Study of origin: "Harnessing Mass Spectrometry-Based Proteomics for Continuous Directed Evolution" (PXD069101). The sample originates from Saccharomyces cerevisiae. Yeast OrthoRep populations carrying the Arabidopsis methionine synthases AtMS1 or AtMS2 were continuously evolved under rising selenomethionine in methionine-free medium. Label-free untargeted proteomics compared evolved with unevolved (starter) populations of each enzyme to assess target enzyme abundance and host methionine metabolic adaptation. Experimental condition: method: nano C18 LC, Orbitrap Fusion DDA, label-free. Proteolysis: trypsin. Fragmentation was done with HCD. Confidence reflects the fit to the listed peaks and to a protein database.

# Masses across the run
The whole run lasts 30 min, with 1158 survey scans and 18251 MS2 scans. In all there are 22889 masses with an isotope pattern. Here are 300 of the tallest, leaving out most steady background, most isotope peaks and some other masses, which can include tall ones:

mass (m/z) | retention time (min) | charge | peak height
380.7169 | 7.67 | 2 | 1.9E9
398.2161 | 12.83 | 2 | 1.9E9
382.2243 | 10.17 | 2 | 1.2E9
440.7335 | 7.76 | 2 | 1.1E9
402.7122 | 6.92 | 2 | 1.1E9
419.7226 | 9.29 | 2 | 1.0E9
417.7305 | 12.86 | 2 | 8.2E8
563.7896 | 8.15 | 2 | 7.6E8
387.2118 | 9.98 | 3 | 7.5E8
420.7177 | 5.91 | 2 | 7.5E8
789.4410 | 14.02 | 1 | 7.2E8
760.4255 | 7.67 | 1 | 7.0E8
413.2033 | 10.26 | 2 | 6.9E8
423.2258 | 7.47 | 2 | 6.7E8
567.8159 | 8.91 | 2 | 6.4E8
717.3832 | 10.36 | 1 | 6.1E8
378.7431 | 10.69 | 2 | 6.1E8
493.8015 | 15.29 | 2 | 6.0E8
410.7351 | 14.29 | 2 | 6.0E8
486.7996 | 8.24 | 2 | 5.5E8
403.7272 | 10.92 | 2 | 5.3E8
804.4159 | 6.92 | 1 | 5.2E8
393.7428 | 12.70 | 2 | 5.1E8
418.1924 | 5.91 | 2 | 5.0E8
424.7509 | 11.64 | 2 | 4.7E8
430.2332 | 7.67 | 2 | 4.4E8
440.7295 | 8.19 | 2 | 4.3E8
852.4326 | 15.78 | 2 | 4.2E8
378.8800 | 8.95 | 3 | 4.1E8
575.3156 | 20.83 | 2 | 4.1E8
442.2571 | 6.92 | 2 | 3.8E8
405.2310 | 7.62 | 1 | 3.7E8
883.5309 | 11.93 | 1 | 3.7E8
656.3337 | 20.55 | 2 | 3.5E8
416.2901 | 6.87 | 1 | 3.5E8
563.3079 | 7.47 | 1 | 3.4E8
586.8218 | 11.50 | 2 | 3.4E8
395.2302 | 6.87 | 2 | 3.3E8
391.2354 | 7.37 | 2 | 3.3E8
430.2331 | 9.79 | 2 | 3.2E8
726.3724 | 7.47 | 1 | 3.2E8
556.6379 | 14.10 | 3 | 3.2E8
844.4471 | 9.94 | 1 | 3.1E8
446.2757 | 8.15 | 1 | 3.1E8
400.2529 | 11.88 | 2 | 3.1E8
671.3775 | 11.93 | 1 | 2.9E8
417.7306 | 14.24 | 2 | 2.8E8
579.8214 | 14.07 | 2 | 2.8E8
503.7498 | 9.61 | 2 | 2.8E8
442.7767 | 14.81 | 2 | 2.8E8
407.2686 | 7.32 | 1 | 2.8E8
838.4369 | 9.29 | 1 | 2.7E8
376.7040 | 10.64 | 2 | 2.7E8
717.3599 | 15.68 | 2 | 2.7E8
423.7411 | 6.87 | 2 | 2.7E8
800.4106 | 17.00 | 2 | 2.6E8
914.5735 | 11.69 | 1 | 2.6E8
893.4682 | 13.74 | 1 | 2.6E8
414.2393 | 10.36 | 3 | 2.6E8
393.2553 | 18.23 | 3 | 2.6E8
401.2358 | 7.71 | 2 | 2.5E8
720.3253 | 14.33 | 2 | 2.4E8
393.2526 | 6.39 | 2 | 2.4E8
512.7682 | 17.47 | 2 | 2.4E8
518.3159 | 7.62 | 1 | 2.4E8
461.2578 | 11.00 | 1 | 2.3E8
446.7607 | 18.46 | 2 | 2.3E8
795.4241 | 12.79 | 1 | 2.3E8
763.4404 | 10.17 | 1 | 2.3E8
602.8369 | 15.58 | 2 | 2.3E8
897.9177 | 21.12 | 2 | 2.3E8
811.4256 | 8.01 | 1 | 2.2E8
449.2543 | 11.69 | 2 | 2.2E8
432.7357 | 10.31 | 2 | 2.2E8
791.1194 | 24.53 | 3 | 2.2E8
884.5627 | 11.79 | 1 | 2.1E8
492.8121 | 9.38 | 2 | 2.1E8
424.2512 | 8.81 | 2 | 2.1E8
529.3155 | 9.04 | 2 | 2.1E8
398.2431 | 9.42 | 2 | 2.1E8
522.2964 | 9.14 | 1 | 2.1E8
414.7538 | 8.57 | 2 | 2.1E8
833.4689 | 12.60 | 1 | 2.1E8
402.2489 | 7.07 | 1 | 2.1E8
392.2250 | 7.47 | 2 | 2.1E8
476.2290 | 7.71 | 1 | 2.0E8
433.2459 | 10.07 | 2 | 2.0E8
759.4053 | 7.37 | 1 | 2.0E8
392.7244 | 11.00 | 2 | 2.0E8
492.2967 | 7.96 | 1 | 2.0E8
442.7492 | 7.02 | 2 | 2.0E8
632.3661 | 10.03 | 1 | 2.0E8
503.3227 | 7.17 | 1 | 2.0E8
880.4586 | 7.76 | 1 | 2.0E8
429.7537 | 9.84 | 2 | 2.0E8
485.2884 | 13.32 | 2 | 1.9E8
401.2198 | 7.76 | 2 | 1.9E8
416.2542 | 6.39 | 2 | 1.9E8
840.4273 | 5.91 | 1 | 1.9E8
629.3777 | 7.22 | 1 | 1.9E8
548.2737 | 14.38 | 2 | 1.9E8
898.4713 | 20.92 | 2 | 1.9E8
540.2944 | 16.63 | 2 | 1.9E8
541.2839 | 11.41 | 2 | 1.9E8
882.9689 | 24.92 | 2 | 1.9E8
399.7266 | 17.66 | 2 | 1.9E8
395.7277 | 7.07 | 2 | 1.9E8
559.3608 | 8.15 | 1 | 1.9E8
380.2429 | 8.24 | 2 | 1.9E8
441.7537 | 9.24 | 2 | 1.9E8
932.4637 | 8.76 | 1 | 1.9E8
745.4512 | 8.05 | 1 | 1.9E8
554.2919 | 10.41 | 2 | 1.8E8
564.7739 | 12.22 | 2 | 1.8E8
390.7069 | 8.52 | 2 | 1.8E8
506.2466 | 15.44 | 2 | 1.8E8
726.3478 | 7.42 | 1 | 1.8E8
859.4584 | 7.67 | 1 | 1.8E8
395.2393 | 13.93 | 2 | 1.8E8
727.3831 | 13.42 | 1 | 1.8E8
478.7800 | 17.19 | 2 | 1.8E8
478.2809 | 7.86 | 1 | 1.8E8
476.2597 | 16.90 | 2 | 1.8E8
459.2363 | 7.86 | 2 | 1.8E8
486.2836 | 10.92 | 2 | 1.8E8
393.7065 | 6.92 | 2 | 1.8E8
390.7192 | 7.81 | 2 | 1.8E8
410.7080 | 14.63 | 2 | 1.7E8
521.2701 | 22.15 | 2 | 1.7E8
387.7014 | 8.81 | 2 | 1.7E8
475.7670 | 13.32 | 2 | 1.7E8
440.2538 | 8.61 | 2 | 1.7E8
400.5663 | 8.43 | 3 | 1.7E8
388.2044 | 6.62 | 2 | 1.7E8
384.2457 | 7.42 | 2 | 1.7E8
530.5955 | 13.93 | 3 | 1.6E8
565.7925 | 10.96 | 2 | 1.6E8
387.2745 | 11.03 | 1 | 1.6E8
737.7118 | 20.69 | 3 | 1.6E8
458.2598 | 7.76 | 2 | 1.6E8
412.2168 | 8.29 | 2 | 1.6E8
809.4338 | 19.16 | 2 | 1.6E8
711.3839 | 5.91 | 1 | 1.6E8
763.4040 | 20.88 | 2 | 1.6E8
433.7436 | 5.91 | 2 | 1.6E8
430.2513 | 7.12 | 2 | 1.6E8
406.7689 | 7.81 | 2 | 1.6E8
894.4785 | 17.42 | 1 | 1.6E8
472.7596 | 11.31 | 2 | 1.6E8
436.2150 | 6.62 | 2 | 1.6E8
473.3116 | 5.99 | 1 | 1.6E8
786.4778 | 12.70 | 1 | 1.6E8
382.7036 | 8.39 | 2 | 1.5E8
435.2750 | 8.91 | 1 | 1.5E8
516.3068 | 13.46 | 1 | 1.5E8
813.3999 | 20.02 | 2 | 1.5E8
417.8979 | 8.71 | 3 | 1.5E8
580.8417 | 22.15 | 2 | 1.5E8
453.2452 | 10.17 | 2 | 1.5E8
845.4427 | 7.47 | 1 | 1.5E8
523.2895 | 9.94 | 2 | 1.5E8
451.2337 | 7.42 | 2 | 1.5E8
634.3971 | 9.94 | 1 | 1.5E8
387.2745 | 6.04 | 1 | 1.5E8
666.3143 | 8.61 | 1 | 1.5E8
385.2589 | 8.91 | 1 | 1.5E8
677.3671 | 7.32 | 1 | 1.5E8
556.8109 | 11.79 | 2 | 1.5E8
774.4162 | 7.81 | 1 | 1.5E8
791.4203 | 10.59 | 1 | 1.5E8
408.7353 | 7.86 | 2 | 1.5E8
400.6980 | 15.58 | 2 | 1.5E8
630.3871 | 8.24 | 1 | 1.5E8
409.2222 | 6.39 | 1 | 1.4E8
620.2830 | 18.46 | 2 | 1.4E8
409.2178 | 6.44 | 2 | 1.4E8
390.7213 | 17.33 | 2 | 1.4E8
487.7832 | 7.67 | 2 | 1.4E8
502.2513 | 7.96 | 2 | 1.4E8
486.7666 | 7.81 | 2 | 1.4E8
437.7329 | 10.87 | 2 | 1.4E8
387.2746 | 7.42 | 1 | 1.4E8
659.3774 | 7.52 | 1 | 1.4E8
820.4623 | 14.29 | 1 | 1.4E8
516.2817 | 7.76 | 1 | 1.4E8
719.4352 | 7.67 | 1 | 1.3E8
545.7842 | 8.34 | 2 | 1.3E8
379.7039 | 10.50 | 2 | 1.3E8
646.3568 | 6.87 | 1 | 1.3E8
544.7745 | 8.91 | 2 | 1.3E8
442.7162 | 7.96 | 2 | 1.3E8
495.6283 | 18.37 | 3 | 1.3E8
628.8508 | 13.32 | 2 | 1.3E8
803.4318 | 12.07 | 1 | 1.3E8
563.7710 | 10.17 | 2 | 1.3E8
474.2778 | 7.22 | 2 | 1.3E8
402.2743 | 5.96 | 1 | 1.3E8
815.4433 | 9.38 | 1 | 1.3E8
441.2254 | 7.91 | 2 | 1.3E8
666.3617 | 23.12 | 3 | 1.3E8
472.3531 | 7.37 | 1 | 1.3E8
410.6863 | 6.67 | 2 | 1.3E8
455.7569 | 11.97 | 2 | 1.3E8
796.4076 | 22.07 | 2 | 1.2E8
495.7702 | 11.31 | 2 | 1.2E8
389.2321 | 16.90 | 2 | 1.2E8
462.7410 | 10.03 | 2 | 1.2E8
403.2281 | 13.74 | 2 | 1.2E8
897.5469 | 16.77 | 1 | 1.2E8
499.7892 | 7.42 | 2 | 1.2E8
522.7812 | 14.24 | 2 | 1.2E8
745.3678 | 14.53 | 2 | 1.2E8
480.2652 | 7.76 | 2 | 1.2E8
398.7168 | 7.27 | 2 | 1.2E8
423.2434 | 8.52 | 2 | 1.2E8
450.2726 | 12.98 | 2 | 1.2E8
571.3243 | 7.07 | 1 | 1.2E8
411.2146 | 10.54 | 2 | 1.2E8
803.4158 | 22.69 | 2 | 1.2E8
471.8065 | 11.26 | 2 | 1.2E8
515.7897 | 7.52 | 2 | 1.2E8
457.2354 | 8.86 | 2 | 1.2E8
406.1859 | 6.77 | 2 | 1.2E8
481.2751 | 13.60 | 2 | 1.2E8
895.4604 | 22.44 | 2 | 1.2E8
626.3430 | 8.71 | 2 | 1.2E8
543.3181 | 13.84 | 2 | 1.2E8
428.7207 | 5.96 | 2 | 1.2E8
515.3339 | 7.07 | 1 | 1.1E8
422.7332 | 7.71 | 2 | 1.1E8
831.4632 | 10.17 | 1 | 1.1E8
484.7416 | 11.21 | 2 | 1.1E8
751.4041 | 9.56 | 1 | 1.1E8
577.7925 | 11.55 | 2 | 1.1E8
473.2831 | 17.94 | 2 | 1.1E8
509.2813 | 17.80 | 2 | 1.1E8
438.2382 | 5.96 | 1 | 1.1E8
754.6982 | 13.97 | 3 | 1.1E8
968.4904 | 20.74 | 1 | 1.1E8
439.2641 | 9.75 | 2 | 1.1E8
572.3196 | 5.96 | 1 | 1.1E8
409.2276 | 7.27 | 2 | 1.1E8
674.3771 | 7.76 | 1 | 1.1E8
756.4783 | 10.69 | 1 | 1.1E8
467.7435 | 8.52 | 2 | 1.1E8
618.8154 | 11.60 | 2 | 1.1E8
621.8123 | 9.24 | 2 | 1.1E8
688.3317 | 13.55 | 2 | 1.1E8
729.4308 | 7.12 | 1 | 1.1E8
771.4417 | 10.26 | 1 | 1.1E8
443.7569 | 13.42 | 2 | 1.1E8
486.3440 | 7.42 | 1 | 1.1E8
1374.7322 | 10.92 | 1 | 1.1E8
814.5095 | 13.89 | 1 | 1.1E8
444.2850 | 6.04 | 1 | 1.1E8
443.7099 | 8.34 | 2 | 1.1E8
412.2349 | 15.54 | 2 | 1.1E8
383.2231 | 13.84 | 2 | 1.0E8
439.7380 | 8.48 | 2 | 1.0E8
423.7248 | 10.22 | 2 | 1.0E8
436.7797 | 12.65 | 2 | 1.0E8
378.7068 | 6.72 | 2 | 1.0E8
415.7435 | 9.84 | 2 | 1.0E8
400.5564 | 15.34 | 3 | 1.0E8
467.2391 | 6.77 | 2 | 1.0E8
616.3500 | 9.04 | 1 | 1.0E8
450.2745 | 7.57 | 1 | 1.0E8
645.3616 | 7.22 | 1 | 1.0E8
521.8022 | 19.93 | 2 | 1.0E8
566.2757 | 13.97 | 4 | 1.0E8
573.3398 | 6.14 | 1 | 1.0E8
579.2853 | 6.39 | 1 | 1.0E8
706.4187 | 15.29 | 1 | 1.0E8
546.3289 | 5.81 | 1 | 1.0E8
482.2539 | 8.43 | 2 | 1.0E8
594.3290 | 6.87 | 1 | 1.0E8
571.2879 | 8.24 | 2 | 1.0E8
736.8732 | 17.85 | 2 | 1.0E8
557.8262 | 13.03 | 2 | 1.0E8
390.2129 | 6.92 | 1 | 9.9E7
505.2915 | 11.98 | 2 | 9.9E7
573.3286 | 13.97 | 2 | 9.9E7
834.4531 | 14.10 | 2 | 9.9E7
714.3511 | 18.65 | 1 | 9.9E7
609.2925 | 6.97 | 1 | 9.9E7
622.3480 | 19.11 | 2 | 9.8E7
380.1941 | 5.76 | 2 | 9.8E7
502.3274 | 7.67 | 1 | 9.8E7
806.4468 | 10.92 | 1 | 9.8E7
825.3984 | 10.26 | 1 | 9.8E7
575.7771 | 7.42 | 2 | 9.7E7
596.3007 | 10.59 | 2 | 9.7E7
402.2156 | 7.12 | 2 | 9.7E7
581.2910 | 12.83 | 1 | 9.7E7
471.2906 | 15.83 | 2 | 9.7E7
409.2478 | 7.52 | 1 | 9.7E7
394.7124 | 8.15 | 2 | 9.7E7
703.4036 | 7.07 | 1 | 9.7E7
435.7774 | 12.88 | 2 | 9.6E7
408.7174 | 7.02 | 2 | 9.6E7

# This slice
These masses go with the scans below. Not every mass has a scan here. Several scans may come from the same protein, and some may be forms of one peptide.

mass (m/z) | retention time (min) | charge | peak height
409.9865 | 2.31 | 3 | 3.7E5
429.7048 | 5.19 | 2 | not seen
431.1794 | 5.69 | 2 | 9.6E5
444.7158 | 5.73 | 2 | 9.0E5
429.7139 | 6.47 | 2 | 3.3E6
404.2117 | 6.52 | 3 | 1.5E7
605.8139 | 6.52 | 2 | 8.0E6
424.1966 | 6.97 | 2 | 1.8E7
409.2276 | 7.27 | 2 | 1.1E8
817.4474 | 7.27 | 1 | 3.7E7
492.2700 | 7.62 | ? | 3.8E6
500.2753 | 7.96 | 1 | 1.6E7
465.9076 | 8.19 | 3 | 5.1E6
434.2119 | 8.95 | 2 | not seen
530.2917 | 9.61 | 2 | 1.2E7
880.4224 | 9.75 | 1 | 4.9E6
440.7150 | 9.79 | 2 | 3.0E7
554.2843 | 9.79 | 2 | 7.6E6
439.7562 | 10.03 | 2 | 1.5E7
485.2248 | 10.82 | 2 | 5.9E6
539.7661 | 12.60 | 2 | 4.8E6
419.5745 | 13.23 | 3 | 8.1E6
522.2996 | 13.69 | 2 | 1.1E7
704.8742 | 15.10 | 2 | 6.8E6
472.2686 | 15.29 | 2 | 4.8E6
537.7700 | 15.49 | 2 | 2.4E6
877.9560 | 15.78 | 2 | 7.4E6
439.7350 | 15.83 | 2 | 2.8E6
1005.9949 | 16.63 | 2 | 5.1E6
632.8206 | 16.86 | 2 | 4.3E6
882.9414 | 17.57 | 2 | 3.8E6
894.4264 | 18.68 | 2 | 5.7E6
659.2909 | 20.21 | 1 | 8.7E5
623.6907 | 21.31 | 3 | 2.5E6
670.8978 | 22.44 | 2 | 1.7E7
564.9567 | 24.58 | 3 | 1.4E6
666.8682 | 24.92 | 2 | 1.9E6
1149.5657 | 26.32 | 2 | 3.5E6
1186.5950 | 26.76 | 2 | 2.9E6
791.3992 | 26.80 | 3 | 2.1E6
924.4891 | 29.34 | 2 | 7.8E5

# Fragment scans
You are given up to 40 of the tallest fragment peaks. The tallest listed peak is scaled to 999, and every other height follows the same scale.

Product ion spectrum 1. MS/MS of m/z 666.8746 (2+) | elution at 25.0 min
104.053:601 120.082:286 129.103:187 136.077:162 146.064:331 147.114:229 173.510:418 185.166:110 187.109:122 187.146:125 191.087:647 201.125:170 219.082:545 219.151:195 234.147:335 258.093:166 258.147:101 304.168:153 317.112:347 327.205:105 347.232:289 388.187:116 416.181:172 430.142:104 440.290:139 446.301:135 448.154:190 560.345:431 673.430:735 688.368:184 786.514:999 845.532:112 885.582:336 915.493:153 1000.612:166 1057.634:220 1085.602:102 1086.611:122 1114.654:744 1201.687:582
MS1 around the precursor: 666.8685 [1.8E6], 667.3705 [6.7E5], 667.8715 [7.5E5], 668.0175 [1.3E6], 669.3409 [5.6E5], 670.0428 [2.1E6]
Rank 1: MSGGDVLLNVLSK (prob. 0.90)
Marked peaks: {"147.114": "y1", "234.147": "y2", "347.232": "y3", "446.301": "y4", "560.345": "y5", "673.430": "y6", "786.514": "y7", "885.582": "y8", "1000.612": "y9", "1057.634": "y10", "1114.654": "y11", "1201.687": "y12", "219.082": "b2", "448.154": "b5", "129.103": "y1-H2O", "258.093": "b3-H2O", "430.142": "b5-H2O", "191.087": "a2", "201.125": "LS internal", "317.112": "SGGD internal", "327.205": "LNV internal", "440.290": "VLLN internal", "104.053": "imm. M"}

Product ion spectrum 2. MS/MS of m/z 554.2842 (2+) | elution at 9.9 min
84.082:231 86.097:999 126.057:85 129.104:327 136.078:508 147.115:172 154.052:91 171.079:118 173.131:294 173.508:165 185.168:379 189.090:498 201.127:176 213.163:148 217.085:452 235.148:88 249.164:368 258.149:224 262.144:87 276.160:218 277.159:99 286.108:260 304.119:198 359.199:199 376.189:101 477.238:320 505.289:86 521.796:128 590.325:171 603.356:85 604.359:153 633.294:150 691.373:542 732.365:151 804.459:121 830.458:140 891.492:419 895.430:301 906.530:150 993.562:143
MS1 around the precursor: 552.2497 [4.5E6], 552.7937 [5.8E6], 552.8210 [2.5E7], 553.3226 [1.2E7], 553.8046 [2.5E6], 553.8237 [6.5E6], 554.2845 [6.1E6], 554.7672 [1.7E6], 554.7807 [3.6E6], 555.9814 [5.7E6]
Rank 1: SESITITNDK (prob. 0.99)
Marked peaks: {"147.115": "y1", "262.144": "y2", "376.189": "y3", "477.238": "y4", "590.325": "y5", "691.373": "y6", "804.459": "y7", "891.492": "y8", "217.085": "b2", "304.119": "b3", "129.104": "y1-H2O", "286.108": "b3-H2O", "189.090": "a2", "173.131": "SI-CO internal", "201.127": "SI internal", "84.082": "imm. K-NH3", "86.097": "imm. L/I"}

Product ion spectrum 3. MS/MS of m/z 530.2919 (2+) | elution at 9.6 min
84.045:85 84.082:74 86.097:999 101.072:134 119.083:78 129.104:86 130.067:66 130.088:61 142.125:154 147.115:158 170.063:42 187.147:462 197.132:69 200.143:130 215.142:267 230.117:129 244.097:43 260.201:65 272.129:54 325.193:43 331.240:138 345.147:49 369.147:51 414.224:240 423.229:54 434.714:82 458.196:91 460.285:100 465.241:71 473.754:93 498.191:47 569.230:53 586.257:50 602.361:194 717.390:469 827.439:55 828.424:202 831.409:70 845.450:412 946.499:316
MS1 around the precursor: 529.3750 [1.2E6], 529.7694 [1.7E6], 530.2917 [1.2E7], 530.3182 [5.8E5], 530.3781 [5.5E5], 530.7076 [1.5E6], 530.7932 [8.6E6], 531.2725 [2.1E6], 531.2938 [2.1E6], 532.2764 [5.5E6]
Rank 1: ITQDAAEAIK (prob. 0.99)
Marked peaks: {"147.115": "y1", "260.201": "y2", "331.240": "y3", "460.285": "y4", "602.361": "y6", "717.390": "y7", "845.450": "y8", "423.229": "y8++", "946.499": "y9", "473.754": "y9++", "215.142": "b2", "129.104": "y1-H2O", "130.088": "y1-NH3", "827.439": "y8-H2O", "828.424": "y8-NH3", "414.224": "y8-H2O++", "465.241": "y9-NH3++", "197.132": "b2-H2O", "325.193": "b3-H2O", "187.147": "a2", "230.117": "TQ internal", "244.097": "QD internal", "272.129": "AAE internal", "345.147": "TQD internal", "84.045": "imm. E-H2O", "84.082": "imm. K-NH3", "86.097": "imm. L/I", "101.072": "imm. Q"}

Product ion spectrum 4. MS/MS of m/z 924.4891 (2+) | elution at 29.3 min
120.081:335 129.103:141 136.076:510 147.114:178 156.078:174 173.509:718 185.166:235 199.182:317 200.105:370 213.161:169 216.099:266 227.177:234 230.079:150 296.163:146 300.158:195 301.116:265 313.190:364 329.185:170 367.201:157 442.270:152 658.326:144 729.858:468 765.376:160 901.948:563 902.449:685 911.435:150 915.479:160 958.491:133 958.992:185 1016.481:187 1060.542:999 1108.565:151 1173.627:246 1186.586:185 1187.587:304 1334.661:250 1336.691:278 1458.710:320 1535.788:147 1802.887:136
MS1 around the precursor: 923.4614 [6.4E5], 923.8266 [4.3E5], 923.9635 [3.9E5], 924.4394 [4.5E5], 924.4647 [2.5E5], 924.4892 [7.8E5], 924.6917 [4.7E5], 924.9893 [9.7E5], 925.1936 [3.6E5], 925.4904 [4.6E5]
Rank 1: QALAQYLPSLEQIMDK (prob. 0.90)
Marked peaks: {"147.114": "y1", "1060.542": "y9", "1173.627": "y10", "1336.691": "y11", "1535.788": "y13", "200.105": "b2", "313.190": "b3", "129.103": "y1-H2O", "296.163": "b3-NH3", "367.201": "b4-NH3", "658.326": "b6-NH3", "915.479": "p-H2O++", "136.076": "imm. Y"}

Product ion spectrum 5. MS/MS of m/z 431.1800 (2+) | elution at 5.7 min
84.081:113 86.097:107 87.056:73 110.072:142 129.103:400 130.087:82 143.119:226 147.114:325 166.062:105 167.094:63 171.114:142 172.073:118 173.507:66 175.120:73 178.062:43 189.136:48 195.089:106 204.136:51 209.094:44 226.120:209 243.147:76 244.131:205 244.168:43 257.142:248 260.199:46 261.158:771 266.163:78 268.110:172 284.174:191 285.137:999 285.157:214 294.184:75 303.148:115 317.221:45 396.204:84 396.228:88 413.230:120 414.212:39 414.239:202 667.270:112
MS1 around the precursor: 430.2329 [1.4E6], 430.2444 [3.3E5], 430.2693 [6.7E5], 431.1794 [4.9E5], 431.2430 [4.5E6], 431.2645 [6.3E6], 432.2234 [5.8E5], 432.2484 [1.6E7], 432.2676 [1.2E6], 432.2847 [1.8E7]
Rank 1: GHC[Carbamidomethyl]TAC[Carbamidomethyl]R (prob. 0.85)
Marked peaks: {"175.120": "y1", "667.270": "y5", "195.089": "b2", "167.094": "a2", "110.072": "imm. H"}

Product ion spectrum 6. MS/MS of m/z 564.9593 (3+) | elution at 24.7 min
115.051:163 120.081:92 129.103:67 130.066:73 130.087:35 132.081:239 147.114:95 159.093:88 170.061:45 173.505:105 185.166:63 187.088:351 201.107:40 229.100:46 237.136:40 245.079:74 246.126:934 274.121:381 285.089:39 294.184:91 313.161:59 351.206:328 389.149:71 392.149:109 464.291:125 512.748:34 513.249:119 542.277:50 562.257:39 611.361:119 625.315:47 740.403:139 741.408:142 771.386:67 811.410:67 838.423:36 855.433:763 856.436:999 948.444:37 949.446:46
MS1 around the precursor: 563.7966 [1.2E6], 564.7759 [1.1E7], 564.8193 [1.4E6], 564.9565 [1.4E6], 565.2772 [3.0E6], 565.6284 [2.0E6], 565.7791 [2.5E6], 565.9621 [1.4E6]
Rank 1: LVPMGFVTAADFHMR at M+1 (prob. 0.50)
Marked peaks: {"948.444": "y8", "185.166": "a2", "120.081": "imm. F", "949.446": "y8 iso1"}

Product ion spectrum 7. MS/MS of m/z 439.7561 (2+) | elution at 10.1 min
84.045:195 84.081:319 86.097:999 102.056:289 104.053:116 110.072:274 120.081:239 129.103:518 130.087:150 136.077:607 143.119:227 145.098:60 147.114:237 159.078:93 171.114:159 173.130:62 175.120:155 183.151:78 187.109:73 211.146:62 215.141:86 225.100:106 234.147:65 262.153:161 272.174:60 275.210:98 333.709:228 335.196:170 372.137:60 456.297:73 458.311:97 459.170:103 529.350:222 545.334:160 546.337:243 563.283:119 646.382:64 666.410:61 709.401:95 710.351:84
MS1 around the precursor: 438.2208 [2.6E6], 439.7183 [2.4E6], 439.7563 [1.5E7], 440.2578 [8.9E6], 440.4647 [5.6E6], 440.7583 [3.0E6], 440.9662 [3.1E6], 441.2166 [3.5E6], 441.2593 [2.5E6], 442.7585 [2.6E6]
Rank 1: VAYPITSK (prob. 0.99)
Marked peaks: {"147.114": "y1", "234.147": "y2", "335.196": "y3", "545.334": "y5", "171.114": "b2", "129.103": "y1-H2O", "130.087": "y1-NH3", "143.119": "a2", "84.081": "imm. K-NH3", "86.097": "imm. L/I", "136.077": "imm. Y"}

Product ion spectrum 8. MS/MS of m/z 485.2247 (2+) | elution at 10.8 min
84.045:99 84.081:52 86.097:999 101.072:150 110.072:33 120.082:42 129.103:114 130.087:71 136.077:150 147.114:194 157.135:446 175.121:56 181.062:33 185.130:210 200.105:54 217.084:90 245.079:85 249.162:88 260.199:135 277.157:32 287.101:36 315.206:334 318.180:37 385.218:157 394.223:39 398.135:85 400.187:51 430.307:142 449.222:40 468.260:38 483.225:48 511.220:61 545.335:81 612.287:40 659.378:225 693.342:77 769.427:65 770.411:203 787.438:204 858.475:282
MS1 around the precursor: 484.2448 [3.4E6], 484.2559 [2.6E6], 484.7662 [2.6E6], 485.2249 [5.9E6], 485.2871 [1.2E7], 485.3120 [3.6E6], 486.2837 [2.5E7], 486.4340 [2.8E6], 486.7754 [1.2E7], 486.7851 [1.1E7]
Rank 1: DELYMGNK (prob. 0.99)
Marked peaks: {"147.114": "y1", "318.180": "y3", "449.222": "y4", "612.287": "y5", "245.079": "b2", "129.103": "y1-H2O", "130.087": "y1-NH3", "217.084": "a2", "84.045": "imm. E-H2O", "84.081": "imm. K-NH3", "86.097": "imm. L/I", "136.077": "imm. Y"}

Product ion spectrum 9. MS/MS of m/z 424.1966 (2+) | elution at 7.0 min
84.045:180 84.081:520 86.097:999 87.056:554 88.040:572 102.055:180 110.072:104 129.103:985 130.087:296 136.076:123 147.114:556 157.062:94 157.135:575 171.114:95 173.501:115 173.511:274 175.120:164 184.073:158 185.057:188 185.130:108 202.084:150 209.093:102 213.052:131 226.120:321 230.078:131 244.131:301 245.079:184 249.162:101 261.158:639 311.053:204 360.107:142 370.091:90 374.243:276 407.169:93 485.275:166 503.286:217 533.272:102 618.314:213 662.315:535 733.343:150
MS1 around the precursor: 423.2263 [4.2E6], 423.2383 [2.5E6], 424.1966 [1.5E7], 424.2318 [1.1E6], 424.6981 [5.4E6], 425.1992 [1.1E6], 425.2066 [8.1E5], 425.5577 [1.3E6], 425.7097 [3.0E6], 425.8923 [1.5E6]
Rank 1: NDDELNK (prob. 0.99)
Marked peaks: {"147.114": "y1", "261.158": "y2", "374.243": "y3", "503.286": "y4", "618.314": "y5", "733.343": "y6", "230.078": "b2", "129.103": "y1-H2O", "130.087": "y1-NH3", "244.131": "y2-NH3", "485.275": "y4-H2O", "213.052": "b2-NH3", "87.056": "a1", "202.084": "a2", "245.079": "DE internal", "360.107": "DDE internal", "84.045": "imm. E-H2O", "84.081": "imm. K-NH3", "86.097": "imm. L/I", "88.040": "imm. D", "102.055": "imm. E"}

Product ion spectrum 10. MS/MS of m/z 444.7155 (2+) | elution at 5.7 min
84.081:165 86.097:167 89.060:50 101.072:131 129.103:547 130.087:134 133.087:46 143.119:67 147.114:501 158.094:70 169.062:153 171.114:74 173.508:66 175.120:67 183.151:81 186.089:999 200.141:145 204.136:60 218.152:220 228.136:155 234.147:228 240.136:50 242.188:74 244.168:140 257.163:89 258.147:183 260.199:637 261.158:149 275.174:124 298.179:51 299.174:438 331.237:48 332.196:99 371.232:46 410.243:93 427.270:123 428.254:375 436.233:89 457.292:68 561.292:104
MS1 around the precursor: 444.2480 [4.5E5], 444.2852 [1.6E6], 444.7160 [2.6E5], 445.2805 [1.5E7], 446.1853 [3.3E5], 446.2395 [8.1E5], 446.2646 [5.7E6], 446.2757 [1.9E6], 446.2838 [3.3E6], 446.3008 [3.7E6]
Rank 1: NDSDGPKR (prob. 0.90)
Marked peaks: {"175.120": "y1", "457.292": "y4", "158.094": "y1-NH3", "84.081": "imm. K-NH3"}

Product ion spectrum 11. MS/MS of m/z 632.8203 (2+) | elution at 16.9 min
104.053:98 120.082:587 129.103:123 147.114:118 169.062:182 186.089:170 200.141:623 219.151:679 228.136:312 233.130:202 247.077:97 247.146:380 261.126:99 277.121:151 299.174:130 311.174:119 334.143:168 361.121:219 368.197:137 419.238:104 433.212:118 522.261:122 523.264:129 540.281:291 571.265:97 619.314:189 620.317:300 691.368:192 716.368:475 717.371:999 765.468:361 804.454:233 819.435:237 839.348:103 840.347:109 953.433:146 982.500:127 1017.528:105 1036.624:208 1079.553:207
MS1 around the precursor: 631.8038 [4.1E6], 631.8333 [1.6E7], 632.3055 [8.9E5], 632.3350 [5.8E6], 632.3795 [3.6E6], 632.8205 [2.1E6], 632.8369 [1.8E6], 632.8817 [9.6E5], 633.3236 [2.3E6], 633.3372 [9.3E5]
Rank 1: GQPYAEIEVMK (prob. 0.90)
Marked peaks: {"147.114": "y1", "819.435": "y7", "982.500": "y8", "1079.553": "y9", "540.281": "y9++", "186.089": "b2", "129.103": "y1-H2O", "261.126": "y2-NH3", "169.062": "b2-NH3", "104.053": "imm. M"}

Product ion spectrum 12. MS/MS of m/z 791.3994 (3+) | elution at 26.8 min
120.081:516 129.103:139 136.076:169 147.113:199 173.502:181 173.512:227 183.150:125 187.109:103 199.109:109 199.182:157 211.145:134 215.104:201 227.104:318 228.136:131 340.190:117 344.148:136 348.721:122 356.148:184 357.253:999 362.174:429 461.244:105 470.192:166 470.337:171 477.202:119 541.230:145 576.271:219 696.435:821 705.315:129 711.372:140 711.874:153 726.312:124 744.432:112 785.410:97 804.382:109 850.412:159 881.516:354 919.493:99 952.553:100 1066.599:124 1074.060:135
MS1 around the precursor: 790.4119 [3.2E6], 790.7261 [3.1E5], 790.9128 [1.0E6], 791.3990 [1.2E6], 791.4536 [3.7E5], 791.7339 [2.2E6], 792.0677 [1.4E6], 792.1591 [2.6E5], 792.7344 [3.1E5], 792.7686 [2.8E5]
Rank 1: VDFVDVEFPEENAGQPEIPLK (prob. 0.99)
Marked peaks: {"147.113": "y1", "357.253": "y3", "470.337": "y4", "696.435": "y6", "348.721": "y6++", "881.516": "y8", "952.553": "y9", "1066.599": "y10", "711.372": "y13++", "215.104": "b2", "362.174": "b3", "461.244": "b4", "576.271": "b5", "804.382": "b7", "129.103": "y1-H2O", "187.109": "a2", "183.150": "IP-CO internal", "199.109": "PE-CO internal", "211.145": "IP internal", "227.104": "PE internal", "340.190": "PEI internal", "344.148": "DVE internal", "356.148": "PEE internal", "470.192": "PEEN internal", "477.202": "DFVD internal", "541.230": "PEENA internal", "120.081": "imm. F", "711.874": "y13++ iso1"}

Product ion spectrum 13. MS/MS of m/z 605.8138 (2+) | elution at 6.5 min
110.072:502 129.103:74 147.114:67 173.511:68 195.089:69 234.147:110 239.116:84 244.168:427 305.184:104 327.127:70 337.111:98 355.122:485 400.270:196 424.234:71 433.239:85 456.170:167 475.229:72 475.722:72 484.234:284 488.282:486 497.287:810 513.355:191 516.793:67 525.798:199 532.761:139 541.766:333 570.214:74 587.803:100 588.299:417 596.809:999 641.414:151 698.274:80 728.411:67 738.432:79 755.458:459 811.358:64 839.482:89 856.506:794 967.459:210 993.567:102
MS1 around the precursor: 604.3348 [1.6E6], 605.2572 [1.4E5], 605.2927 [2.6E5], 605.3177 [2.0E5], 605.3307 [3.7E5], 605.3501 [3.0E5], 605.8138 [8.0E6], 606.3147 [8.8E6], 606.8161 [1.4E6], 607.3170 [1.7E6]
Rank 1: C[Carbamidomethyl]GHTNQLRPK (prob. 0.99)
Marked peaks: {"147.114": "y1", "244.168": "y2", "400.270": "y3", "513.355": "y4", "641.414": "y5", "755.458": "y6", "856.506": "y7", "993.567": "y8", "497.287": "y8++", "525.798": "y9++", "355.122": "b3", "456.170": "b4", "570.214": "b5", "698.274": "b6", "811.358": "b7", "967.459": "b8", "484.234": "b8++", "532.761": "b9++", "129.103": "y1-H2O", "738.432": "y6-NH3", "839.482": "y7-NH3", "488.282": "y8-H2O++", "516.793": "y9-H2O++", "337.111": "b3-H2O", "475.229": "b8-H2O++", "475.722": "b8-NH3++", "327.127": "a3", "596.809": "p-H2O++", "195.089": "GH internal", "239.116": "HT internal", "110.072": "imm. H"}

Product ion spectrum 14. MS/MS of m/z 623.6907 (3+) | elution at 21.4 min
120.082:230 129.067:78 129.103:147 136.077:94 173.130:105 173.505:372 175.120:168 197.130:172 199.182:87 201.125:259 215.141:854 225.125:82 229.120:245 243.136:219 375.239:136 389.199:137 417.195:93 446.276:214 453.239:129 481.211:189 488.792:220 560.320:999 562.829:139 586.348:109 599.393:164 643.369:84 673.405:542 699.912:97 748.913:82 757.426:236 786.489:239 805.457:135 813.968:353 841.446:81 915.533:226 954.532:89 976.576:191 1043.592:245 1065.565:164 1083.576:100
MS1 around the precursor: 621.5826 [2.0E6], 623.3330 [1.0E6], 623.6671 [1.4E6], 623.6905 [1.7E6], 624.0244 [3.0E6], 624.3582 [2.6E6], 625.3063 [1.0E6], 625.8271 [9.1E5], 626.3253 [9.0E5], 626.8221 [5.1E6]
Rank 1: EILDLNKQELINASIR (prob. 0.99)
Marked peaks: {"175.120": "y1", "375.239": "y3", "446.276": "y4", "560.320": "y5", "673.405": "y6", "786.489": "y7", "915.533": "y8", "1043.592": "y9", "586.348": "y10++", "643.369": "y11++", "699.912": "y12++", "757.426": "y13++", "813.968": "y14++", "243.136": "b2", "954.532": "b8", "1083.576": "b9", "748.913": "y13-NH3++", "805.457": "y14-NH3++", "225.125": "b2-H2O", "453.239": "b4-H2O", "1065.565": "b9-H2O", "215.141": "a2", "173.130": "SI-CO internal", "201.125": "SI internal", "229.120": "LD internal"}

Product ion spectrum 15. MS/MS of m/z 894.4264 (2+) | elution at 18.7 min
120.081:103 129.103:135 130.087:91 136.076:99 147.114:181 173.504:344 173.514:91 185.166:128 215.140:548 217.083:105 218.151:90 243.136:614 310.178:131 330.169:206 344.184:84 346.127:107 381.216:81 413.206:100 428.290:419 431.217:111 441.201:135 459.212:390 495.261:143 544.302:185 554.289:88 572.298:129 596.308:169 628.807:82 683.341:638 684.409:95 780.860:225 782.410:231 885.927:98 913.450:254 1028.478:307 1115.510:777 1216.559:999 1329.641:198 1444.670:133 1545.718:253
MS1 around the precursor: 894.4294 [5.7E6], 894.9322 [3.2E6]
Rank 1: LETDLTSDMVSTNAYK (prob. 0.99)
Marked peaks: {"147.114": "y1", "310.178": "y2", "381.216": "y3", "495.261": "y4", "596.308": "y5", "683.341": "y6", "782.410": "y7", "913.450": "y8", "1028.478": "y9", "1115.510": "y10", "1216.559": "y11", "1329.641": "y12", "1444.670": "y13", "1545.718": "y14", "243.136": "b2", "344.184": "b3", "459.212": "b4", "572.298": "b5", "129.103": "y1-H2O", "130.087": "y1-NH3", "441.201": "b4-H2O", "554.289": "b5-H2O", "215.140": "a2", "431.217": "a4", "544.302": "a5", "217.083": "TD internal", "330.169": "TDL internal", "346.127": "ETD internal", "136.076": "imm. Y"}

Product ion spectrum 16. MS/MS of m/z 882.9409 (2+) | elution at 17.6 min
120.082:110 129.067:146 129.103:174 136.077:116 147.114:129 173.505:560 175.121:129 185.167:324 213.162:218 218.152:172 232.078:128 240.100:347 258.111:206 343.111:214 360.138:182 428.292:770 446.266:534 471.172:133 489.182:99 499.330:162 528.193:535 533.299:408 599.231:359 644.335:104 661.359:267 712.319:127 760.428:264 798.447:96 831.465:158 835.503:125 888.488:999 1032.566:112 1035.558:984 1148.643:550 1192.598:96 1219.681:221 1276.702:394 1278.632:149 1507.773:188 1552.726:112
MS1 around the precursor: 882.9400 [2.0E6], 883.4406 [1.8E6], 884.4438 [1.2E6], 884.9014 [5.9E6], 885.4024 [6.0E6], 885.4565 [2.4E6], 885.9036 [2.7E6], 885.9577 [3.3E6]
Rank 1: EQCQGALFGAVQSPTTK (prob. 0.99)
Marked peaks: {"147.114": "y1", "446.266": "y4", "533.299": "y5", "661.359": "y6", "760.428": "y7", "831.465": "y8", "888.488": "y9", "1035.558": "y10", "1148.643": "y11", "1219.681": "y12", "1276.702": "y13", "1507.773": "y15", "258.111": "b2", "489.182": "b4", "129.103": "y1-H2O", "644.335": "y6-NH3", "240.100": "b2-H2O", "343.111": "b3-H2O", "471.172": "b4-H2O", "528.193": "b5-H2O", "599.231": "b6-H2O", "712.319": "b7-H2O", "129.067": "GA internal", "232.078": "QC internal", "360.138": "QCQ internal", "120.082": "imm. F"}

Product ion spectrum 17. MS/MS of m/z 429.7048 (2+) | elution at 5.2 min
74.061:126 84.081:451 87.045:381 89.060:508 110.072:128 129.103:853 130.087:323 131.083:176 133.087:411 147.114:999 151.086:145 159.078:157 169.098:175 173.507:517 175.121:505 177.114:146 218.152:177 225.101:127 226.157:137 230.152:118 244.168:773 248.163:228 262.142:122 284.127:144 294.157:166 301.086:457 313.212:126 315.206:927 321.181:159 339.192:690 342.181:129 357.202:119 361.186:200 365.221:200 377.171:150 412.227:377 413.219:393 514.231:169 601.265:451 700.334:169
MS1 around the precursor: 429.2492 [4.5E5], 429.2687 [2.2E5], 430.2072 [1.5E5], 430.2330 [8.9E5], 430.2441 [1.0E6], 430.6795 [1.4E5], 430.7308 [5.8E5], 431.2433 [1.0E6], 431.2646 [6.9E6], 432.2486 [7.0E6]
Rank 1: GTVSHDDK (prob. 0.99)
Marked peaks: {"147.114": "y1", "262.142": "y2", "377.171": "y3", "514.231": "y4", "601.265": "y5", "700.334": "y6", "159.078": "b2", "129.103": "y1-H2O", "130.087": "y1-NH3", "131.083": "a2", "230.152": "a3", "74.061": "imm. T", "84.081": "imm. K-NH3", "110.072": "imm. H"}

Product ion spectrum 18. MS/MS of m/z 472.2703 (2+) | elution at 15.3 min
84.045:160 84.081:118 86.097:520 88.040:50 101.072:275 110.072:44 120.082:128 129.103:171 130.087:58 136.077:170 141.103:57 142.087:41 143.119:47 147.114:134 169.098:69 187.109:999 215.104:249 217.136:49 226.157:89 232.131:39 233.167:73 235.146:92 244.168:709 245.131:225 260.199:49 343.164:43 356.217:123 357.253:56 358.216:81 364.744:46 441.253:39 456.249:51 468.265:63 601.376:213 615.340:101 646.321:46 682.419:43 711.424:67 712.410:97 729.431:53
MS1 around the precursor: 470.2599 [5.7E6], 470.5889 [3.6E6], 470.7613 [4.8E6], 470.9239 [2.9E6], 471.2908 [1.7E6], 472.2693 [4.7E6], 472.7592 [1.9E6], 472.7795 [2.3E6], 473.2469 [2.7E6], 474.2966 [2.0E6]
Rank 1: DVQPFIPK (prob. 0.99)
Marked peaks: {"147.114": "y1", "244.168": "y2", "357.253": "y3", "601.376": "y5", "729.431": "y6", "215.104": "b2", "343.164": "b3", "129.103": "y1-H2O", "130.087": "y1-NH3", "226.157": "y2-H2O", "712.410": "y6-NH3", "88.040": "a1", "187.109": "a2", "217.136": "PF-CO internal", "245.131": "PF internal", "358.216": "PFI internal", "84.045": "imm. Q-NH3", "84.081": "imm. K-NH3", "86.097": "imm. L/I", "101.072": "imm. Q", "120.082": "imm. F"}

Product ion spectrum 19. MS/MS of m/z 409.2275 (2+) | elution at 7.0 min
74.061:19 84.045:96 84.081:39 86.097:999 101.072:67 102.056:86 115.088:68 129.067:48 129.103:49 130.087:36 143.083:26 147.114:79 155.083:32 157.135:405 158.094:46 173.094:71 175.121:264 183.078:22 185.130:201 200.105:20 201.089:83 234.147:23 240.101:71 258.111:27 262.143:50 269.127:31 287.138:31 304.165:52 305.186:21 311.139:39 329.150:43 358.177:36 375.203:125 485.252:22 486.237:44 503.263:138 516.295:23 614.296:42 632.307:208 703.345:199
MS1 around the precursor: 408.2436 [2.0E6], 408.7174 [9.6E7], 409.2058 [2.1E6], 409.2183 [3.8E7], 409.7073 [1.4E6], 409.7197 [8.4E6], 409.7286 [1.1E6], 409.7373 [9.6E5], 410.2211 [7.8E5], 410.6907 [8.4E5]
Rank 1: AAQLEASK (prob. 0.95)
Marked peaks: {"147.114": "y1", "234.147": "y2", "305.186": "y3", "143.083": "b2", "129.103": "y1-H2O", "130.087": "y1-NH3", "115.088": "a2", "84.045": "imm. E-H2O", "84.081": "imm. K-NH3", "86.097": "imm. L/I", "101.072": "imm. Q", "102.056": "imm. E"}

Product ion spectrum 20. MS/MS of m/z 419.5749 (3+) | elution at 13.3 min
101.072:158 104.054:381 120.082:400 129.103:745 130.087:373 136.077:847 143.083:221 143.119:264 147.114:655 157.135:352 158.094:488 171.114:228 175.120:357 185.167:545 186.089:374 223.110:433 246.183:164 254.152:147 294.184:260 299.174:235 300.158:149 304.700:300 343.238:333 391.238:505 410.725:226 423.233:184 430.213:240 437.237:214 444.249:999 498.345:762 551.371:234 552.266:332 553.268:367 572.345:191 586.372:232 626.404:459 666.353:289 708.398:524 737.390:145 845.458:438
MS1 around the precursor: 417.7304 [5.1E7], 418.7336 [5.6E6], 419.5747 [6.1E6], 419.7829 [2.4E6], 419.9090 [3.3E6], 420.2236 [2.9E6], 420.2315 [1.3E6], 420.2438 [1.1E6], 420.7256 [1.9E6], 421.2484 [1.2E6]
Rank 1: INAISWKPAEK (prob. 0.99)
Marked peaks: {"147.114": "y1", "444.249": "y4", "572.345": "y5", "845.458": "y7", "423.233": "y7++", "299.174": "b3", "129.103": "y1-H2O", "130.087": "y1-NH3"}

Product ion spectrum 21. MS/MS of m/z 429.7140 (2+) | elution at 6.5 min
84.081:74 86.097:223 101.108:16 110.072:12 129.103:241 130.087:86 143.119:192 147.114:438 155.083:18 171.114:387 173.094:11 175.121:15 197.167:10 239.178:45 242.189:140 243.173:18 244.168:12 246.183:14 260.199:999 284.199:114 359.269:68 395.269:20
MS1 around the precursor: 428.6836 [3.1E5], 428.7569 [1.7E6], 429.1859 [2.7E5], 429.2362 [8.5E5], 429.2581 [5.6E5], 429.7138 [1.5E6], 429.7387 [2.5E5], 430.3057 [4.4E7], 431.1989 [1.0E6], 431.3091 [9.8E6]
Rank 1: EASGVMHK (prob. 0.60)
Marked peaks: {"147.114": "y1", "129.103": "y1-H2O", "130.087": "y1-NH3", "173.094": "a2", "84.081": "imm. K-NH3", "101.108": "imm. K", "110.072": "imm. H"}

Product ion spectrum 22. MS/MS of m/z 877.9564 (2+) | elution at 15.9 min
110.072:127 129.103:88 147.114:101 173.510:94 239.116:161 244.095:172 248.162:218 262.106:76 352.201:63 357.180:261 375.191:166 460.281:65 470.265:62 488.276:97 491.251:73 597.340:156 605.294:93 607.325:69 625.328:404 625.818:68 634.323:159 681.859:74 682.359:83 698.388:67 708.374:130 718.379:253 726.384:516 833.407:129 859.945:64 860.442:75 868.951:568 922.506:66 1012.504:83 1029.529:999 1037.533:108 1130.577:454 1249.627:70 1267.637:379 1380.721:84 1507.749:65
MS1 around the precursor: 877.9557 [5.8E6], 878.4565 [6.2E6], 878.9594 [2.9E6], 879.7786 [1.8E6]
Rank 1: SSSLLHTPVDLNNETK (prob. 0.99)
Marked peaks: {"147.114": "y1", "248.162": "y2", "491.251": "y4", "605.294": "y5", "718.379": "y6", "833.407": "y7", "1029.529": "y9", "1130.577": "y10", "1267.637": "y11", "634.323": "y11++", "1380.721": "y12", "262.106": "b3", "375.191": "b4", "488.276": "b5", "726.384": "b7", "922.506": "b9", "1037.533": "b10", "1507.749": "b14", "129.103": "y1-H2O", "1012.504": "y9-NH3", "1249.627": "y11-H2O", "681.859": "y12-H2O++", "244.095": "b3-H2O", "357.180": "b4-H2O", "470.265": "b5-H2O", "607.325": "b6-H2O", "708.374": "b7-H2O", "460.281": "a5", "698.388": "a7", "868.951": "p-H2O++", "239.116": "HT internal", "352.201": "LHT internal", "110.072": "imm. H", "682.359": "y12-H2O++ iso1"}

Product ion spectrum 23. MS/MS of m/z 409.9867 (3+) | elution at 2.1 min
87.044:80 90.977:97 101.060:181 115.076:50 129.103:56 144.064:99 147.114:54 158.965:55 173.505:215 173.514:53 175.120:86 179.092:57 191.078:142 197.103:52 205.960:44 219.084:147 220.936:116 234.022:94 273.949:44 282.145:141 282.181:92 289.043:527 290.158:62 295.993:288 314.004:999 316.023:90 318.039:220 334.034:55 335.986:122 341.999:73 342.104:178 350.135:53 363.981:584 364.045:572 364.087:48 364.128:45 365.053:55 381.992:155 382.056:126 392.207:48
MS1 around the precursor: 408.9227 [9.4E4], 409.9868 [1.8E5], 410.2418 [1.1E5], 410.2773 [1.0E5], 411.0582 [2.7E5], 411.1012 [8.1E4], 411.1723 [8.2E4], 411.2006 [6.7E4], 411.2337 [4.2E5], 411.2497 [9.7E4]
Rank 1: no reliable match

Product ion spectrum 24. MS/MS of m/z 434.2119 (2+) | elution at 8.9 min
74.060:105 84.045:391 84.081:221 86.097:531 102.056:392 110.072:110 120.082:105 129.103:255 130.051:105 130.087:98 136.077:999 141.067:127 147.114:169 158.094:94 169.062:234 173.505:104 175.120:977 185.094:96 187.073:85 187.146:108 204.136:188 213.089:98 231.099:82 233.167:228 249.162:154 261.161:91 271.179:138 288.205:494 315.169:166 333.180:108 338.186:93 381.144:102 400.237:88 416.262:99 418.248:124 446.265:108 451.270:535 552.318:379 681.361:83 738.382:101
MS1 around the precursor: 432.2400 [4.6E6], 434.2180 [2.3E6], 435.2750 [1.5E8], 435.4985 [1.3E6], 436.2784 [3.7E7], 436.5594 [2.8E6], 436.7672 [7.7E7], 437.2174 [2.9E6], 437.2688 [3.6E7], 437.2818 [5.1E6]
Rank 1: EEYLEGK (prob. 0.98)
Marked peaks: {"147.114": "y1", "204.136": "y2", "333.180": "y3", "446.265": "y4", "129.103": "y1-H2O", "130.087": "y1-NH3", "315.169": "y3-H2O", "102.056": "a1", "231.099": "a2", "84.045": "imm. E-H2O", "84.081": "imm. K-NH3", "86.097": "imm. L/I", "136.077": "imm. Y"}

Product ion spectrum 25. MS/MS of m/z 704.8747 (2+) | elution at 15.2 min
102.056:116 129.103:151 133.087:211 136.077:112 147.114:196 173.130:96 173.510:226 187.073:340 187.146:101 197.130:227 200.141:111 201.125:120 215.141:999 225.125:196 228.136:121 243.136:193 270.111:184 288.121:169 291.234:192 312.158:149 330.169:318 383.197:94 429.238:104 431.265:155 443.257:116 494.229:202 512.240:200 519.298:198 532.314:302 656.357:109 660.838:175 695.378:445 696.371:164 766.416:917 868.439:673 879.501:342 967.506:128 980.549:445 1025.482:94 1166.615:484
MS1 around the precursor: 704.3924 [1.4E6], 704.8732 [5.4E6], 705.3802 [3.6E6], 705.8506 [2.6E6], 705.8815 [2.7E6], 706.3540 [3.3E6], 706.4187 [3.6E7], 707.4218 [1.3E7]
Rank 1: EIGETIAYTGQVK (prob. 0.99)
Marked peaks: {"147.114": "y1", "431.265": "y4", "532.314": "y5", "695.378": "y6", "766.416": "y7", "879.501": "y8", "980.549": "y9", "1166.615": "y11", "243.136": "b2", "129.103": "y1-H2O", "225.125": "b2-H2O", "512.240": "b5-H2O", "102.056": "a1", "215.141": "a2", "187.073": "GE internal", "200.141": "QV-CO internal", "228.136": "QV internal", "270.111": "GET-H2O internal", "288.121": "GET internal", "136.077": "imm. Y"}

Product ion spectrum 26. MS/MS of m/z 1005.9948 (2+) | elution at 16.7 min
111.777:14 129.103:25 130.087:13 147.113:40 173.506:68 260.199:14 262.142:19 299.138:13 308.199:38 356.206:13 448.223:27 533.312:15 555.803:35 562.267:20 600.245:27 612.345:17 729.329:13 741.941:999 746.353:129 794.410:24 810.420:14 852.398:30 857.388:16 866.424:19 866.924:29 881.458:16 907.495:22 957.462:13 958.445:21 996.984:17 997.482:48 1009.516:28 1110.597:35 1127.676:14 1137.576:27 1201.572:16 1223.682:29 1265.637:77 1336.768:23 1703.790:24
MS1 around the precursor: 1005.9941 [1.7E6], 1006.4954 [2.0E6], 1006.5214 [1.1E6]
Rank 1: PPLPQNYAQQQPSNWDK (prob. 0.99)
Marked peaks: {"147.113": "y1", "262.142": "y2", "448.223": "y3", "562.267": "y4", "746.353": "y6", "1201.572": "y10", "1703.790": "y14", "852.398": "y14++", "957.462": "y16++", "308.199": "b3", "533.312": "b5", "810.420": "b7", "881.458": "b8", "1009.516": "b9", "1137.576": "b10", "1265.637": "b11", "129.103": "y1-H2O", "130.087": "y1-NH3", "729.329": "y6-NH3", "857.388": "y7-NH3", "996.984": "p-H2O++", "997.482": "p-NH3++", "299.138": "PSN internal", "600.245": "PSNWD internal"}

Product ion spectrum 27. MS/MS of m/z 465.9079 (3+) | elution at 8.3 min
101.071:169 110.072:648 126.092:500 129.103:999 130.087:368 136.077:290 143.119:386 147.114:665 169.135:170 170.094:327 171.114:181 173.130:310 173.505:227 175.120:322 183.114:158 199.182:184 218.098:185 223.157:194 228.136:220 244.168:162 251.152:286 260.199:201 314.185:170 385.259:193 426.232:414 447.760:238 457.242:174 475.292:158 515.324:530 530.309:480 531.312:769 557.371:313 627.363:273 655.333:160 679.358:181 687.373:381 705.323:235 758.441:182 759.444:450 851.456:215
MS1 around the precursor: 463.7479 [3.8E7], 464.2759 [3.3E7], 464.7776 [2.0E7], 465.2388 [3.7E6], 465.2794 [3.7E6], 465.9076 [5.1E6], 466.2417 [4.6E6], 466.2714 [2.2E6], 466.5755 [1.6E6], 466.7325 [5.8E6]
Rank 1: GASLSEPVNHASAR (prob. 0.60)
Marked peaks: {"175.120": "y1", "655.333": "y6", "851.456": "y8", "426.232": "y8++", "101.071": "a2", "110.072": "imm. H"}

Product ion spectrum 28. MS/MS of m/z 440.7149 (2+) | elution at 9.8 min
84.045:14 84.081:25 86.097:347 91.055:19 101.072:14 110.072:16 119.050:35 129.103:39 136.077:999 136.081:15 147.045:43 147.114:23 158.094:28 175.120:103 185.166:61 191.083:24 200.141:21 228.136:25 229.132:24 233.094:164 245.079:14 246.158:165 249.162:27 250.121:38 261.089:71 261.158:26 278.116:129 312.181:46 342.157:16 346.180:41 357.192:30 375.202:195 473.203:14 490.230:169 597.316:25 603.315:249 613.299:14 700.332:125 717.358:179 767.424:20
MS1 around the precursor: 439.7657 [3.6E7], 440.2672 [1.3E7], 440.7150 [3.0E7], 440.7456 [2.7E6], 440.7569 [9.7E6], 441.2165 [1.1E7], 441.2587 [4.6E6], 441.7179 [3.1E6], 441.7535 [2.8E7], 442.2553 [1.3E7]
Rank 1: YNLDEAR (prob. 0.99)
Marked peaks: {"175.120": "y1", "246.158": "y2", "375.202": "y3", "490.230": "y4", "603.315": "y5", "717.358": "y6", "278.116": "b2", "158.094": "y1-NH3", "229.132": "y2-NH3", "357.192": "y3-H2O", "473.203": "y4-NH3", "700.332": "y6-NH3", "261.089": "b2-NH3", "250.121": "a2", "200.141": "NL-CO internal", "228.136": "NL internal", "245.079": "DE internal", "84.045": "imm. E-H2O", "86.097": "imm. L/I", "136.077": "imm. Y"}

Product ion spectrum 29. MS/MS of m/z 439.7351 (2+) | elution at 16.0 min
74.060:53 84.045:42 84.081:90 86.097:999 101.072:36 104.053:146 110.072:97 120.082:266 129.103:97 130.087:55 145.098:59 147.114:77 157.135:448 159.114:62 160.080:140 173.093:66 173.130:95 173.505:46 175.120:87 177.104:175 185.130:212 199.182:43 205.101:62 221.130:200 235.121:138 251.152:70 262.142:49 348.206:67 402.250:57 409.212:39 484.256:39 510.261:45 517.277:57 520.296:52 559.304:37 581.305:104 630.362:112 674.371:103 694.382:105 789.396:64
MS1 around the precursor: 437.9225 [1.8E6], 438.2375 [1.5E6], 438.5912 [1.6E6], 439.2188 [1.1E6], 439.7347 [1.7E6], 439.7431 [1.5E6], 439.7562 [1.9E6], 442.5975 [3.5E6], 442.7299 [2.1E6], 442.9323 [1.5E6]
Rank 1: GFGPTMLR (prob. 0.90)
Marked peaks: {"175.120": "y1", "520.296": "y4", "674.371": "y6", "177.104": "a2", "74.060": "imm. T", "86.097": "imm. L/I", "104.053": "imm. M", "120.082": "imm. F"}

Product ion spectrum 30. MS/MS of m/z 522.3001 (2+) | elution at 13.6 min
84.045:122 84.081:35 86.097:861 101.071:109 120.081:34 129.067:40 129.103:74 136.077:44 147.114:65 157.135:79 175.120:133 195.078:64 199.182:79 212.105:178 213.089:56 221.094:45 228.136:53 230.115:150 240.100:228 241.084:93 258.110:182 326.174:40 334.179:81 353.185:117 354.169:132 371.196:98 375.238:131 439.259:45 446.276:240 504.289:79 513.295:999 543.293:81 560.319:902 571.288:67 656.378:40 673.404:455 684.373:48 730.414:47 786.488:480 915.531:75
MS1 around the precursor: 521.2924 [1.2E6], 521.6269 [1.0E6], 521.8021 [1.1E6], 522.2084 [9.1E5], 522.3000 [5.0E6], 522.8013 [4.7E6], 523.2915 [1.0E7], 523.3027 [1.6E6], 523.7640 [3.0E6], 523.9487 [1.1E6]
Compared with scan 14, the neutral mass is about 825.46 Da lighter. Shared peaks include scan 14's y1, y3, y4, y5, y6, y7 and y8. Shifted by that mass: that scan's b9 to 258.110 (b2 here).
Rank 1: QELINASIR (prob. 0.99)
Marked peaks: {"175.120": "y1", "375.238": "y3", "446.276": "y4", "560.319": "y5", "673.404": "y6", "786.488": "y7", "915.531": "y8", "258.110": "b2", "371.196": "b3", "543.293": "y5-NH3", "656.378": "y6-NH3", "240.100": "b2-H2O", "241.084": "b2-NH3", "353.185": "b3-H2O", "354.169": "b3-NH3", "101.071": "a1", "230.115": "a2", "513.295": "p-H2O++", "228.136": "IN internal", "84.045": "imm. E-H2O", "86.097": "imm. L/I"}

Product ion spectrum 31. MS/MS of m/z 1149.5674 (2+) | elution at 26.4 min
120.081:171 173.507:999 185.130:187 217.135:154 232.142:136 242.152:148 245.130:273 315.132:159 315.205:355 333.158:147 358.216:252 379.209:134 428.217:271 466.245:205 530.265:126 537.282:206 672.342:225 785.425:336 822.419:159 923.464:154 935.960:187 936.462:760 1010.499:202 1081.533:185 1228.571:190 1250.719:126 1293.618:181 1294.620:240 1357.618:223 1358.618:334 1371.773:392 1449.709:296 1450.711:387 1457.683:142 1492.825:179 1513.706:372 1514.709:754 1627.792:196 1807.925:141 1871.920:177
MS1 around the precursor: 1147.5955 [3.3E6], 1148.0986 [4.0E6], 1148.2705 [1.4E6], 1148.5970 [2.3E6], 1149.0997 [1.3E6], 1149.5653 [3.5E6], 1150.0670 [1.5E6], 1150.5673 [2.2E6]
Rank 1: LAGADPFLGVEM[Oxidation]ASTGEVASFGR (prob. 0.99)
Marked peaks: {"232.142": "y2", "379.209": "y3", "466.245": "y4", "537.282": "y5", "822.419": "y8", "923.464": "y9", "1010.499": "y10", "1081.533": "y11", "1228.571": "y12", "1357.618": "y13", "1513.706": "y15", "935.960": "y18++", "185.130": "b2", "242.152": "b3", "428.217": "b5", "672.342": "b7", "785.425": "b8", "1293.618": "y13-CH4SO", "1449.709": "y15-CH4SO", "315.132": "AGAD internal", "358.216": "PFL internal", "120.081": "imm. F", "1294.620": "y13-CH4SO iso1", "1358.618": "y13 iso1", "1450.711": "y15-CH4SO iso1"}

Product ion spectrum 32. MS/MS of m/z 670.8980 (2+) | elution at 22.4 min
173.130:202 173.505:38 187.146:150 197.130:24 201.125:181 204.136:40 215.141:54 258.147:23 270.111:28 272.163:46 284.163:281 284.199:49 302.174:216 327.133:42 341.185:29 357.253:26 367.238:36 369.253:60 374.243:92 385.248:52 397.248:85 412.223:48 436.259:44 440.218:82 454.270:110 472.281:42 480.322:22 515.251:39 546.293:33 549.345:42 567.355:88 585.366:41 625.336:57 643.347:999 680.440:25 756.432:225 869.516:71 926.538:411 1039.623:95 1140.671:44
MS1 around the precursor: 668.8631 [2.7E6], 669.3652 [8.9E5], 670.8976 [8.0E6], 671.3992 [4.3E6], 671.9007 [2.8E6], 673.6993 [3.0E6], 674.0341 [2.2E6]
Rank 1: SLTIGLIPGDGIGK (prob. 0.99)
Marked peaks: {"204.136": "y2", "374.243": "y4", "546.293": "y6", "643.347": "y7", "756.432": "y8", "869.516": "y9", "926.538": "y10", "1039.623": "y11", "1140.671": "y12", "201.125": "b2", "302.174": "b3", "472.281": "b5", "585.366": "b6", "625.336": "y7-H2O", "284.163": "b3-H2O", "397.248": "b4-H2O", "454.270": "b5-H2O", "567.355": "b6-H2O", "680.440": "b7-H2O", "173.130": "a2", "187.146": "LT-CO internal", "197.130": "LT-H2O internal", "215.141": "LT internal", "270.111": "PGD internal", "272.163": "TIG internal", "284.199": "IGL internal", "327.133": "PGDG internal", "385.248": "LTIG internal", "440.218": "PGDGI internal"}

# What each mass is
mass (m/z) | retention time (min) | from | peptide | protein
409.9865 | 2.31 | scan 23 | unknown | -
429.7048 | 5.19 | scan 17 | GTVSHDDK | TDH1
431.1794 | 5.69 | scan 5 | GHC[Carbamidomethyl]TAC[Carbamidomethyl]R | ACC1
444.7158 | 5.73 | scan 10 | NDSDGPKR | TIF11
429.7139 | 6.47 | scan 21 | EASGVMHK (uncertain) | CDC60, if the peptide is right
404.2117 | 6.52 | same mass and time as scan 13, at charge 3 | C[Carbamidomethyl]GHTNQLRPK | RPL40A
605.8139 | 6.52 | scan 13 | C[Carbamidomethyl]GHTNQLRPK | RPL40A
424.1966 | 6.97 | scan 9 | NDDELNK | HTA1 (or a close relative)
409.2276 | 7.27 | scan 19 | AAQLEASK | ADE57
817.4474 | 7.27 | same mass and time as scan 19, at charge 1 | AAQLEASK | ADE57
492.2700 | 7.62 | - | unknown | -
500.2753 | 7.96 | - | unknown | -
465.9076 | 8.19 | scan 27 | GASLSEPVNHASAR (uncertain) | SEC24, if the peptide is right
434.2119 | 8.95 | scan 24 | EEYLEGK | HTS1
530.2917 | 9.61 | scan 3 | ITQDAAEAIK | IDP1
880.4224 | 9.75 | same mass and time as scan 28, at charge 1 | YNLDEAR | TIF11
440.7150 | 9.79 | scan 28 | YNLDEAR | TIF11
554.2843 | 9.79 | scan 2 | SESITITNDK | KAR2
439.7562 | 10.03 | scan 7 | VAYPITSK | KAR2
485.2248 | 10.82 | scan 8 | DELYMGNK | MAE1
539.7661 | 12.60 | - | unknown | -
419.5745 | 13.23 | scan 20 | INAISWKPAEK | AIP1
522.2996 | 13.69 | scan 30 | QELINASIR | ACC1
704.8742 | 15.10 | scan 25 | EIGETIAYTGQVK | IPP1
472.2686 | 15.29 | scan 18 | DVQPFIPK | ERG1
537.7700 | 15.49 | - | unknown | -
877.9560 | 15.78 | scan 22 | SSSLLHTPVDLNNETK | MET6
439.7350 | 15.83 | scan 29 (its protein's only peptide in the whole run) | GFGPTMLR | YMC1 (rests on one peptide)
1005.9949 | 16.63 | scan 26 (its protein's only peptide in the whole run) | PPLPQNYAQQQPSNWDK | MGR2 (rests on one peptide)
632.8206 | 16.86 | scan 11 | GQPYAEIEVMK | ACC1
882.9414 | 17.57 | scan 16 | EQCQGALFGAVQSPTTK | LYS12
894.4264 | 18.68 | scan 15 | LETDLTSDMVSTNAYK | FRS2
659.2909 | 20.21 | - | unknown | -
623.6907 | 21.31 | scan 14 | EILDLNKQELINASIR | ACC1
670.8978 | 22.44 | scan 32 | SLTIGLIPGDGIGK | LYS12
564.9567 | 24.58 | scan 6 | LVPMGFVTAADFHMR at M+1 (uncertain) | RAD51, if the peptide is right
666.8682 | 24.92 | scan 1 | MSGGDVLLNVLSK | VMA1
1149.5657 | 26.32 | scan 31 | LAGADPFLGVEM[Oxidation]ASTGEVASFGR | CPA2
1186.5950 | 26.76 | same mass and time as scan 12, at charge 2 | VDFVDVEFPEENAGQPEIPLK | GFA1
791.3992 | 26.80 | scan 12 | VDFVDVEFPEENAGQPEIPLK | GFA1
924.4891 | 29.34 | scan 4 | QALAQYLPSLEQIMDK | ERG5

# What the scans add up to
- Scans 2 and 7: 2 peptides of Endoplasmic reticulum chaperone BiP (KAR2, P16474). These scans cover residues 541-550 and 645-652 of its 682 residues.
- Scans 5, 11, 14 and 30: 4 peptides of Acetyl-CoA carboxylase (ACC1, Q00955). These scans cover residues 452-458, 725-735 and 1244-1259 of its 2233 residues.
- Scans 10 and 28: 2 peptides of Eukaryotic translation initiation factor 1A (TIF11, P38912). These scans cover residues 17-24 and 95-101 of its 153 residues.
- Scans 16 and 32: 2 peptides of Homoisocitrate dehydrogenase, mitochondrial (LYS12, P40495). These scans cover residues 23-36 and 86-102 of its 371 residues.